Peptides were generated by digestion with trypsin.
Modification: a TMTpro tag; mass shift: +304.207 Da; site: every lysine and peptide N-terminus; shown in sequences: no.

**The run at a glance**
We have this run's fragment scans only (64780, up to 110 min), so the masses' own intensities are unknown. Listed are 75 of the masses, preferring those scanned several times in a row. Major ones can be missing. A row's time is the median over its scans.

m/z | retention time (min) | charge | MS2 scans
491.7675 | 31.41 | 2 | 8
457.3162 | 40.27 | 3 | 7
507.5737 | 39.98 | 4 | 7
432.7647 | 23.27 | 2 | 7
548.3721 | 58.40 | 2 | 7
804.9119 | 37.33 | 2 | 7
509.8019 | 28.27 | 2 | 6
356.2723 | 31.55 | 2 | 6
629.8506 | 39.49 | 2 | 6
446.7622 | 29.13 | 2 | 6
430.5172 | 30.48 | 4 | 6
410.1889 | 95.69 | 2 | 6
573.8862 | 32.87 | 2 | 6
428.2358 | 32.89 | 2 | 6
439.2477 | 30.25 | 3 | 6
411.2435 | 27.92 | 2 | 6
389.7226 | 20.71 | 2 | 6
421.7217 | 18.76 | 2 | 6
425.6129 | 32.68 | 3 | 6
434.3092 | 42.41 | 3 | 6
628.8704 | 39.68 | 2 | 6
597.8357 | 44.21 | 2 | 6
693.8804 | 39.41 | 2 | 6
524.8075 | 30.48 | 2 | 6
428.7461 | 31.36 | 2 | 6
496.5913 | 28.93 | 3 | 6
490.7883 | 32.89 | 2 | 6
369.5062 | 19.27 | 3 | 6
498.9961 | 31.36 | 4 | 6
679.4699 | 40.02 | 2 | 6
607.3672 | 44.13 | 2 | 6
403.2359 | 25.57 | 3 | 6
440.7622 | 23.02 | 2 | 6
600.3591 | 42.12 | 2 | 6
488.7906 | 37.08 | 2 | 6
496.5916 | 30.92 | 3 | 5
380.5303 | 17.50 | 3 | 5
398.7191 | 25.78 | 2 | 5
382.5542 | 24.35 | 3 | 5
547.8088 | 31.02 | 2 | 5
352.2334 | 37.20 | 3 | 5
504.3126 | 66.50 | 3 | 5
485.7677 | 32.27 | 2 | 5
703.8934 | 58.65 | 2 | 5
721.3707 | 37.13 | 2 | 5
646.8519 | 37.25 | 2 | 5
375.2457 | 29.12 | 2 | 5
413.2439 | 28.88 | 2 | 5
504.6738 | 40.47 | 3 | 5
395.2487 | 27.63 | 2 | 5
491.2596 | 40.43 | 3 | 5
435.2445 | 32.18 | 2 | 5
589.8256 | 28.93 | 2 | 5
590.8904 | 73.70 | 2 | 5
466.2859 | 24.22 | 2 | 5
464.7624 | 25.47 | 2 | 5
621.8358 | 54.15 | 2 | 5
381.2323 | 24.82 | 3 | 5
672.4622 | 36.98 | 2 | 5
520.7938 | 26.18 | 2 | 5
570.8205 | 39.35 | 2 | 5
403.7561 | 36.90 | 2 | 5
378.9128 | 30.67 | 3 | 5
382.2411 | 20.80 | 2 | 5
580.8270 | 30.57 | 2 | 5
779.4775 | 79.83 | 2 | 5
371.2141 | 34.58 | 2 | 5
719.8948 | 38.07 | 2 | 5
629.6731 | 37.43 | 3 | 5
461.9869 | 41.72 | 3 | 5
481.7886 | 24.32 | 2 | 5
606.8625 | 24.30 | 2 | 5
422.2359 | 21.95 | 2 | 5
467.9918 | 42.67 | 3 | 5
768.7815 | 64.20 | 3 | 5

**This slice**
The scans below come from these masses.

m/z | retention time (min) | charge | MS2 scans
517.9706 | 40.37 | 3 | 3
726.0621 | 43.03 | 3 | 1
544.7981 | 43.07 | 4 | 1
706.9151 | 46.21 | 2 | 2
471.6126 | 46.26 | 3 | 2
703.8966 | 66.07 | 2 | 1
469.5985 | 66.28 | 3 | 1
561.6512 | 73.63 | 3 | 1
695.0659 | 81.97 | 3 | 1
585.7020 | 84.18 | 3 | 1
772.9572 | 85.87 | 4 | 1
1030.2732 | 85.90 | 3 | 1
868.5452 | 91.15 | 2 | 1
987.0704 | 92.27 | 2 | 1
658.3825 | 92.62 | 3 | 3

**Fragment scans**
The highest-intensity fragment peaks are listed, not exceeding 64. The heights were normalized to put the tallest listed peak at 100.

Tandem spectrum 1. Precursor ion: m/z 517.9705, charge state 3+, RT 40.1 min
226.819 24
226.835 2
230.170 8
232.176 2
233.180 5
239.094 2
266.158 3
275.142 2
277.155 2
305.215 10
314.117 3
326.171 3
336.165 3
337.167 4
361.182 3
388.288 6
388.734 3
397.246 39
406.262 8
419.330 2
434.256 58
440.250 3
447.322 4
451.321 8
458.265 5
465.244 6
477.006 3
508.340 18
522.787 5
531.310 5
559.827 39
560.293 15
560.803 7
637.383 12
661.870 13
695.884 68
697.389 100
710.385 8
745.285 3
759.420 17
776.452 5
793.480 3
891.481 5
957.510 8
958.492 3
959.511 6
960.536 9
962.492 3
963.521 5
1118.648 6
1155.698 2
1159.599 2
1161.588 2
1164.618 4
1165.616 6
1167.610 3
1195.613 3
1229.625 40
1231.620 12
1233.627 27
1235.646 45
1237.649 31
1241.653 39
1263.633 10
Interpretation: EPLDREGK 0.99
Fragment ions: 451.321 y1; 508.340 y2; 637.383 y3; 793.480 y4; 397.246 y4 2+; 1118.648 y7; 559.827 y7 2+; 434.256 b1; 531.310 b2; 759.420 b4; 458.265 b5 2+; 522.787 b6 2+; 776.452 y4-NH3; 388.734 y4-NH3 2+; 891.481 y5-NH3; 406.262 a1; 326.171 int PLD; 305.215 intact tag

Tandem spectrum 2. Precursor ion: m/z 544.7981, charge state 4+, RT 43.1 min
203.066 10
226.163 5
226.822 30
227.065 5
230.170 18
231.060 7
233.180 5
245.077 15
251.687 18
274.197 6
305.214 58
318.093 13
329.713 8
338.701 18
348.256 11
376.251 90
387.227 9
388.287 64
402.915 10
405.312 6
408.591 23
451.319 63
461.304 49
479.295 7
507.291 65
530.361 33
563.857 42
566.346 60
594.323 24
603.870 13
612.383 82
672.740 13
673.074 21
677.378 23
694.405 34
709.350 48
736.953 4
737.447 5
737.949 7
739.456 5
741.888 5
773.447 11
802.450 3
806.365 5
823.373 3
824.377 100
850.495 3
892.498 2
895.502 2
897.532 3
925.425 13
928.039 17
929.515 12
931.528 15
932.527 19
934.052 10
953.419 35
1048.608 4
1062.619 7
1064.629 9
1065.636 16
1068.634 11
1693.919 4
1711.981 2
Interpretation: AMSDDEPKQDK 0.99
Fragment ions: 451.319 y1; 226.163 y1 2+; 566.346 y2; 694.405 y3; 563.857 y4 2+; 612.383 y5 2+; 408.591 y5 3+; 376.251 b1; 507.291 b2; 594.323 b3; 709.350 b4; 824.377 b5; 953.419 b6; 741.888 b8 2+; 677.378 y3-NH3; 338.701 y3-H2O 2+; 603.870 y5-NH3 2+; 806.365 b5-H2O; 348.256 a1; 479.295 a2; 925.425 a6; 203.066 int SD; 227.065 int DE-H2O; 231.060 int DD; 245.077 int DE; 318.093 int SDD; 530.361 int PK; 773.447 int PKQD; 305.214 intact tag

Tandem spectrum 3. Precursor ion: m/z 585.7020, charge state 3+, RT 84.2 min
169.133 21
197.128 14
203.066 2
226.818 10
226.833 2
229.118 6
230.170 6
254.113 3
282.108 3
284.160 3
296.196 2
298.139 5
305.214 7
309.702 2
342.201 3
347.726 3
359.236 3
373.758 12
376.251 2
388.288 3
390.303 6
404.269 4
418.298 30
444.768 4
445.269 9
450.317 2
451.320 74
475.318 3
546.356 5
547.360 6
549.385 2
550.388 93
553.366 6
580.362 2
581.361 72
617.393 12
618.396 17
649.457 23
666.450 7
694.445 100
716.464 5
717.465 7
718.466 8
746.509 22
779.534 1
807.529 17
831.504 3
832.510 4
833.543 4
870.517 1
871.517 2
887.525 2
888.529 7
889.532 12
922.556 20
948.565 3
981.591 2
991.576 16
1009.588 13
Interpretation: LYLIDSPVVK 0.99
Fragment ions: 451.320 y1; 550.388 y2; 649.457 y3; 746.509 y4; 373.758 y4 2+; 833.543 y5; 948.565 y6; 418.298 b1; 581.361 b2; 694.445 b3; 807.529 b4; 922.556 b5; 1009.588 b6; 991.576 b6-H2O; 390.303 a1; 553.366 a2; 666.450 a3; 779.534 a4; 981.591 a6; 169.133 int PV-CO; 197.128 int PV; 203.066 int DS; 229.118 int ID; 284.160 int SPV; 296.196 int PVV; 342.201 int LID; 305.214 intact tag

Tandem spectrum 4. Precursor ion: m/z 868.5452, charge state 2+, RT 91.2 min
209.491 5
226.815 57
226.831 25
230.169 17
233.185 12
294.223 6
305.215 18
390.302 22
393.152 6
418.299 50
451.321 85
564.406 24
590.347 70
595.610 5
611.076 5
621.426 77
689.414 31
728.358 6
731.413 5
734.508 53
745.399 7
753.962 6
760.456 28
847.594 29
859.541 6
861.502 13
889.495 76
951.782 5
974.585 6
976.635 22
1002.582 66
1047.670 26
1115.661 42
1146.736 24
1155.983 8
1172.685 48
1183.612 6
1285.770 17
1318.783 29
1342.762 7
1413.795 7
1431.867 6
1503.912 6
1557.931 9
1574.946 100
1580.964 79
Interpretation: IGDVAEILGIK 0.99
Fragment ions: 451.321 y1; 564.406 y2; 621.426 y3; 734.508 y4; 847.594 y5; 976.635 y6; 1047.670 y7; 1146.736 y8; 1318.783 y10; 418.299 b1; 590.347 b3; 689.414 b4; 760.456 b5; 889.495 b6; 1002.582 b7; 1115.661 b8; 1172.685 b9; 1285.770 b10; 390.302 a1; 861.502 a6; 974.585 a7; 859.541 p-H2O 2+; 305.215 intact tag

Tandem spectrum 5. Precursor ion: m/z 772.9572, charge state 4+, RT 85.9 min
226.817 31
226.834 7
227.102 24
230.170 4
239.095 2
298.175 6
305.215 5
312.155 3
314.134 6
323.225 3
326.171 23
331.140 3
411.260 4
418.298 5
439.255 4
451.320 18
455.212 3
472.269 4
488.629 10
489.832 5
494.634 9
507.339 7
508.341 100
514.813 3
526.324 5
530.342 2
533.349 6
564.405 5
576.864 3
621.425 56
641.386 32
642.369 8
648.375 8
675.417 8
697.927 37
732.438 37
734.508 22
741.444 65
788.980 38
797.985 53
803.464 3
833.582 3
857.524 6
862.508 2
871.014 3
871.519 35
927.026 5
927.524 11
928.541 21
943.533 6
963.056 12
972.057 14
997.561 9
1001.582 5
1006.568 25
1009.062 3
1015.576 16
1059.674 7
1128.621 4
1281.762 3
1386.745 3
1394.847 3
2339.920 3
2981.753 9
Interpretation: LKGASSEISLFNSSPEVILGK 0.99
Fragment ions: 451.320 y1; 508.341 y2; 621.425 y3; 734.508 y4; 833.582 y5; 1059.674 y7; 530.342 y7 2+; 418.298 b1; 489.832 b4 2+; 533.349 b5 2+; 576.864 b6 2+; 1281.762 b7; 641.386 b7 2+; 1394.847 b8; 697.927 b8 2+; 741.444 b9 2+; 797.985 b10 2+; 871.519 b11 2+; 928.541 b12 2+; 972.057 b13 2+; 1015.576 b14 2+; 1128.621 b16 2+; 732.438 b9-H2O 2+; 788.980 b10-H2O 2+; 862.508 b11-H2O 2+; 963.056 b13-H2O 2+; 1006.568 b14-H2O 2+; 227.102 int PE; 314.134 int SPE; 326.171 int PEV; 439.255 int PEVI; 305.215 intact tag

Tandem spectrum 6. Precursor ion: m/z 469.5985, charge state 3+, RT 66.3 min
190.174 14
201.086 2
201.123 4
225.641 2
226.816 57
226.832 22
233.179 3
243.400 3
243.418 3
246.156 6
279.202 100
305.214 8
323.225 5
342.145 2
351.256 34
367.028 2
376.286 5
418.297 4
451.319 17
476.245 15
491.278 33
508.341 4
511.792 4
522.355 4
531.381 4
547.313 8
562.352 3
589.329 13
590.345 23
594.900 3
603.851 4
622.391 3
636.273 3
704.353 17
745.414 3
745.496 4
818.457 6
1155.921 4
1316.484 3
Interpretation: ADVLDITEAR 0.99
Fragment ions: 246.156 y2; 476.245 y4; 589.329 y5; 704.353 y6; 491.278 b2; 590.345 b3; 818.457 b5; 562.352 a3; 305.214 intact tag

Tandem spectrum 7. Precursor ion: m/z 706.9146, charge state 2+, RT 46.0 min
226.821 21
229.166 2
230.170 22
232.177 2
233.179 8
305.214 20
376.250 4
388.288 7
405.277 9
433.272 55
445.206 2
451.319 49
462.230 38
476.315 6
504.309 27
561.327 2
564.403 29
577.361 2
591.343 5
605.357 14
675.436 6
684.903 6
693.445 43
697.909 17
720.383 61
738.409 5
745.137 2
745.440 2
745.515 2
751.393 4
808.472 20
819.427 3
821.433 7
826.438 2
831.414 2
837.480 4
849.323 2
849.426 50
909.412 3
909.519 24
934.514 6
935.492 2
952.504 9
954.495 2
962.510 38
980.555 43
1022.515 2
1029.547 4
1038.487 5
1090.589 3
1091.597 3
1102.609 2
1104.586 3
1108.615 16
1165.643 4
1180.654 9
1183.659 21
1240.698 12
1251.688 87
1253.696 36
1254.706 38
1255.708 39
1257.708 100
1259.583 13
Interpretation: QATDELK 0.99
Fragment ions: 451.319 y1; 564.403 y2; 693.445 y3; 808.472 y4; 909.519 y5; 980.555 y6; 433.272 b1; 504.309 b2; 605.357 b3; 720.383 b4; 849.426 b5; 962.510 b6; 675.436 y3-H2O; 831.414 b5-H2O; 405.277 a1; 476.315 a2; 577.361 a3; 821.433 a5; 934.514 a6; 697.909 p-H2O 2+; 305.214 intact tag
Probable second peptide in the scan: ASQFVDTGER/2 at m/z 707.37, with 462.230 y4; 591.343 b3; 738.409 b4; 837.480 b5; 952.504 b6; 1038.487 y9

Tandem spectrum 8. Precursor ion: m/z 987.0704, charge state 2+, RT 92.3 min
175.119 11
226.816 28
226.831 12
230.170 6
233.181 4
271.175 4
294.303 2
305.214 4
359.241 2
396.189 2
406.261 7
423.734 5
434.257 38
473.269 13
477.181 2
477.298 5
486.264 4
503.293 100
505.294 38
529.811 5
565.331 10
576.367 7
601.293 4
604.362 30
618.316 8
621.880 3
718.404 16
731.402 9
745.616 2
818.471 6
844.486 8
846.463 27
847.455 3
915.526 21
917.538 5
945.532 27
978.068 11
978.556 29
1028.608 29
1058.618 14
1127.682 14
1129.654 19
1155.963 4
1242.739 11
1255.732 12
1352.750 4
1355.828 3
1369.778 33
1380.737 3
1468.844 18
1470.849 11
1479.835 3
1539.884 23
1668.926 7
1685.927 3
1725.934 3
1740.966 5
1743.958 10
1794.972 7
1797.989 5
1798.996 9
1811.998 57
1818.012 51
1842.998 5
Interpretation: EAVNQVIALLDSGALR 0.99
Fragment ions: 175.119 y1; 359.241 y3; 503.293 y5; 618.316 y6; 731.402 y7; 844.486 y8; 915.526 y9; 1028.608 y10; 1127.682 y11; 1255.732 y12; 1369.778 y13; 1468.844 y14; 1539.884 y15; 434.257 b1; 505.294 b2; 604.362 b3; 718.404 b4; 846.463 b5; 945.532 b6; 1058.618 b7; 1129.654 b8; 1242.739 b9; 1355.828 b10; 1470.849 b11; 1685.927 b14; 271.175 y2-NH3; 486.264 y5-NH3; 601.293 y6-NH3; 1352.750 y13-NH3; 1668.926 b14-NH3; 406.261 a1; 477.298 a2; 576.367 a3; 818.471 a5; 917.538 a6; 978.068 p-H2O 2+; 978.556 p-NH3 2+; 305.214 intact tag

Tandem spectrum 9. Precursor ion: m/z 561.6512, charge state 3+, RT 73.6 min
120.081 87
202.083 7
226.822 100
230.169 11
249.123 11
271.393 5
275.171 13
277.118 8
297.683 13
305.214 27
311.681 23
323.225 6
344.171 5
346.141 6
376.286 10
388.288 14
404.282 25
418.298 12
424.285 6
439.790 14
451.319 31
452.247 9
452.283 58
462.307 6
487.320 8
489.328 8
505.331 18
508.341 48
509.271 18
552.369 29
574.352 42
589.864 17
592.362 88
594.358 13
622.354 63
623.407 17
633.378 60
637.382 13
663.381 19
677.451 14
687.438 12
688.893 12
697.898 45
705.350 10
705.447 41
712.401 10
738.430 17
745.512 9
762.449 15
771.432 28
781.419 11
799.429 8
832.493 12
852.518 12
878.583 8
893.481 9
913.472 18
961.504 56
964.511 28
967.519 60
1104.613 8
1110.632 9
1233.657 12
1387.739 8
Interpretation: FPYSNFATK 0.99
Fragment ions: 451.319 y1; 552.369 y2; 623.407 y3; 452.283 b1; 712.401 b3; 799.429 b4; 913.472 b5; 781.419 b4-H2O; 424.285 a1; 771.432 a4; 120.081 immonium F; 305.214 intact tag
Probable second peptide in the scan: M(+15.99)GLPILTEGK/3 at m/z 561.67, with 508.341 y2; 509.271 b2; 622.354 b3; 637.382 y3; 738.430 y4; 832.493 b5

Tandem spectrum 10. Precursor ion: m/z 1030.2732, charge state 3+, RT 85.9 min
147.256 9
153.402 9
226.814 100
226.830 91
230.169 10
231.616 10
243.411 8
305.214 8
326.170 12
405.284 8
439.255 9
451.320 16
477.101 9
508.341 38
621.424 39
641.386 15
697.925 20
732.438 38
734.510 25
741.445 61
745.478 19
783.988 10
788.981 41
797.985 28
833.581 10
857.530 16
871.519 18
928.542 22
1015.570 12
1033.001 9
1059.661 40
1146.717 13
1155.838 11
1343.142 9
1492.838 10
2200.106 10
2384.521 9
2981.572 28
The same neutral mass as scan 5, in a different charge state and at about the same time. The peaks in common include scan 5's b12 2+, b14 2+, y1, y2, y3, y4, y5 and y7.
Interpretation: LKGASSEISLFNSSPEVILGK 0.99
Fragment ions: 451.320 y1; 508.341 y2; 621.424 y3; 734.510 y4; 833.581 y5; 1059.661 y7; 641.386 b7 2+; 697.925 b8 2+; 741.445 b9 2+; 797.985 b10 2+; 871.519 b11 2+; 928.542 b12 2+; 1015.570 b14 2+; 732.438 b9-H2O 2+; 788.981 b10-H2O 2+; 326.170 int PEV; 439.255 int PEVI; 305.214 intact tag

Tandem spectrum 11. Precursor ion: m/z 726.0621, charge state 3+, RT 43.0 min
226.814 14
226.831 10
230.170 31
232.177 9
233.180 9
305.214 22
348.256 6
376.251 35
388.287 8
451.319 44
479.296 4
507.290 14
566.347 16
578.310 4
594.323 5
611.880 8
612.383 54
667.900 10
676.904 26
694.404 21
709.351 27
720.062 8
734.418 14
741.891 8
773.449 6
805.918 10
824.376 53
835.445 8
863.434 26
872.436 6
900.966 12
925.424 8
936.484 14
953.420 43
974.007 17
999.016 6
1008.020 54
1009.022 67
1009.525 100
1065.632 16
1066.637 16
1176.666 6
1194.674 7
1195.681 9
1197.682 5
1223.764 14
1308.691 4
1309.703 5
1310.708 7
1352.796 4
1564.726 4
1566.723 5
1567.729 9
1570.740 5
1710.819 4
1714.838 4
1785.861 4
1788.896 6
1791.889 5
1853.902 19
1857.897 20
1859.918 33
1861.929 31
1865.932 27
The same neutral mass as scan 2, in a different charge state and at about the same time. Shared peaks include scan 2's b4, b5, b6, b8 2+, y1, y2, y3 and y5 2+.
Interpretation: AMSDDEPKQDK 0.99
Fragment ions: 451.319 y1; 566.347 y2; 694.404 y3; 1223.764 y5; 612.383 y5 2+; 1352.796 y6; 676.904 y6 2+; 734.418 y7 2+; 835.445 y9 2+; 900.966 y10 2+; 376.251 b1; 507.290 b2; 594.323 b3; 709.351 b4; 824.376 b5; 953.420 b6; 741.891 b8 2+; 805.918 b9 2+; 863.434 b10 2+; 667.900 y6-H2O 2+; 348.256 a1; 479.296 a2; 925.424 a6; 720.062 p-H2O 3+; 773.449 int PKQD; 305.214 intact tag

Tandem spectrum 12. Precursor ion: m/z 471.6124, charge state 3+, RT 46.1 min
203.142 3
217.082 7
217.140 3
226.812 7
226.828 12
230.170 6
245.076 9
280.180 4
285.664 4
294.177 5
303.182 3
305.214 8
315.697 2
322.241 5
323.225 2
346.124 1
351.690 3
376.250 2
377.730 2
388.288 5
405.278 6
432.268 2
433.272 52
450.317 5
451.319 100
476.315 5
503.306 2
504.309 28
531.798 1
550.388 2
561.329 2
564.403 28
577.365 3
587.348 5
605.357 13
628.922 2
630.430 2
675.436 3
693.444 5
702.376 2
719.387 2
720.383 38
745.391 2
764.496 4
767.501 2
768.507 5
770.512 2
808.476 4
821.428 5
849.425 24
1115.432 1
Same neutral mass as scan 7, at another charge and at about the same time. The peaks in common include scan 7's b2, b3, b4, b5, y1, y2, y3 and y4.
Interpretation: QATDELK 0.99
Fragment ions: 451.319 y1; 564.403 y2; 693.444 y3; 808.476 y4; 433.272 b1; 504.309 b2; 605.357 b3; 720.383 b4; 849.425 b5; 675.436 y3-H2O; 587.348 b3-H2O; 702.376 b4-H2O; 405.278 a1; 476.315 a2; 577.365 a3; 821.428 a5; 217.082 int TD; 245.076 int DE; 346.124 int TDE; 305.214 intact tag

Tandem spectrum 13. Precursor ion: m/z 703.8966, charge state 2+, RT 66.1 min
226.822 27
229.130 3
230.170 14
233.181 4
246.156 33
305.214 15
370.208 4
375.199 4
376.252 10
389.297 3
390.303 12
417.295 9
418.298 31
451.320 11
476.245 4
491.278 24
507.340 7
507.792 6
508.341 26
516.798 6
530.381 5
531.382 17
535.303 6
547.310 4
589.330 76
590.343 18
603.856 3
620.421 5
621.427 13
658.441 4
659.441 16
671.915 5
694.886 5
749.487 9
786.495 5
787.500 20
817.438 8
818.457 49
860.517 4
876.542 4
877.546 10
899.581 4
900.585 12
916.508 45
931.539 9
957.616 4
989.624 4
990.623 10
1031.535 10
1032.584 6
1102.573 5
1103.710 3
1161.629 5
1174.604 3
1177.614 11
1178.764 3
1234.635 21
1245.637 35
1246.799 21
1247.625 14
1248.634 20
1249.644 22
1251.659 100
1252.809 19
The same neutral mass as scan 6, at another charge and at about the same time. Shared peaks include that scan's b2, b3, b5, y2, y4 and y5.
Interpretation: ADVLDITEAR 0.99
Fragment ions: 246.156 y2; 375.199 y3; 476.245 y4; 589.330 y5; 817.438 y7; 916.508 y8; 1031.535 y9; 376.252 b1; 491.278 b2; 590.343 b3; 818.457 b5; 931.539 b6; 1032.584 b7; 1161.629 b8; 229.130 y2-NH3; 694.886 p-H2O 2+; 305.214 intact tag

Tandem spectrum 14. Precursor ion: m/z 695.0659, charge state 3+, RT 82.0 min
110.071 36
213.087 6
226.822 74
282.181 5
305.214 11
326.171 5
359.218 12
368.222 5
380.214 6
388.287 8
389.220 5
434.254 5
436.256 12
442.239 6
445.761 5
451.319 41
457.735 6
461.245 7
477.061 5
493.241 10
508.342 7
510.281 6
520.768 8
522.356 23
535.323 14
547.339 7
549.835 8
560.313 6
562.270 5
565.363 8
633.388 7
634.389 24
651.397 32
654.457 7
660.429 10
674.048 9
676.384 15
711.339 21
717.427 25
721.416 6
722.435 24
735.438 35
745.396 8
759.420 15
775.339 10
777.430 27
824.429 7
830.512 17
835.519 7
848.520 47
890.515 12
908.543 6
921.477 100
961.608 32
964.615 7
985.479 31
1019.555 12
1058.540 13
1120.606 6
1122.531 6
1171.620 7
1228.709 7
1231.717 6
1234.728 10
Interpretation: EIETLETQLAEAK 0.99
Fragment ions: 451.319 y1; 522.356 y2; 651.397 y3; 722.435 y4; 835.519 y5; 434.254 b1; 547.339 b2; 676.384 b3; 777.430 b4; 890.515 b5; 1019.555 b6; 1120.606 b7; 633.388 y3-H2O; 759.420 b4-H2O; 305.214 intact tag

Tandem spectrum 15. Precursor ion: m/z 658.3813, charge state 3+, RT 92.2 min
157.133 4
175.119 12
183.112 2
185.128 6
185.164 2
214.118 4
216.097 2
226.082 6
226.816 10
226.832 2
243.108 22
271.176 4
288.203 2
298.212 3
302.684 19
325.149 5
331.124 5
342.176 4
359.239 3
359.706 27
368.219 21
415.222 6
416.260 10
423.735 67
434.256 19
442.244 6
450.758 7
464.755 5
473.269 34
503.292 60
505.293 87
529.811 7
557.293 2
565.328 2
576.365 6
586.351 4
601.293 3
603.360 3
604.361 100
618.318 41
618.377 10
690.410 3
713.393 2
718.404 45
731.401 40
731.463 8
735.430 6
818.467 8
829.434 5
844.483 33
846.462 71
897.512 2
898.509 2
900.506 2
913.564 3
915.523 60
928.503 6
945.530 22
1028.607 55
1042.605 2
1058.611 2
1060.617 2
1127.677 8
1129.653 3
Same neutral mass as scan 8, in a different charge state and at about the same time. The peaks in common include that scan's y3, y5, y6, y7, y8, y9, y10 and y11.
Interpretation: EAVNQVIALLDSGALR 0.99
Fragment ions: 175.119 y1; 288.203 y2; 359.239 y3; 416.260 y4; 503.292 y5; 618.318 y6; 731.401 y7; 844.483 y8; 915.523 y9; 1028.607 y10; 1127.677 y11; 434.256 b1; 505.293 b2; 604.361 b3; 718.404 b4; 846.462 b5; 945.530 b6; 1058.611 b7; 1129.653 b8; 271.176 y2-NH3; 601.293 y6-NH3; 713.393 y7-H2O; 897.512 y9-H2O; 586.351 b3-H2O; 829.434 b5-NH3; 928.503 b6-NH3; 576.365 a3; 690.410 a4; 818.467 a5; 157.133 int IA-CO; 185.128 int IA; 214.118 int VN; 216.097 int SGA; 243.108 int NQ; 298.212 int IAL; 331.124 int DSGA; 342.176 int VNQ; 898.509 y9-H2O isotope

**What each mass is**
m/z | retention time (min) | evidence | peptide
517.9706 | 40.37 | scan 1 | EPLDREGK
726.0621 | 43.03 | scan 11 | AMSDDEPKQDK
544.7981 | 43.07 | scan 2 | AMSDDEPKQDK
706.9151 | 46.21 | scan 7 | QATDELK
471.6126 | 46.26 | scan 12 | QATDELK
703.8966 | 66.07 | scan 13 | ADVLDITEAR
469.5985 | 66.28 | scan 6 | ADVLDITEAR
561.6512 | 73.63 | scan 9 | FPYSNFATK
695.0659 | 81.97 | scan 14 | EIETLETQLAEAK
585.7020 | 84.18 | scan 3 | LYLIDSPVVK
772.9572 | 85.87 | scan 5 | LKGASSEISLFNSSPEVILGK
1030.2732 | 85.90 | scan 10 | LKGASSEISLFNSSPEVILGK
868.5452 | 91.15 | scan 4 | IGDVAEILGIK
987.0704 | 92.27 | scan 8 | EAVNQVIALLDSGALR
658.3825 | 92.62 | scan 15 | EAVNQVIALLDSGALR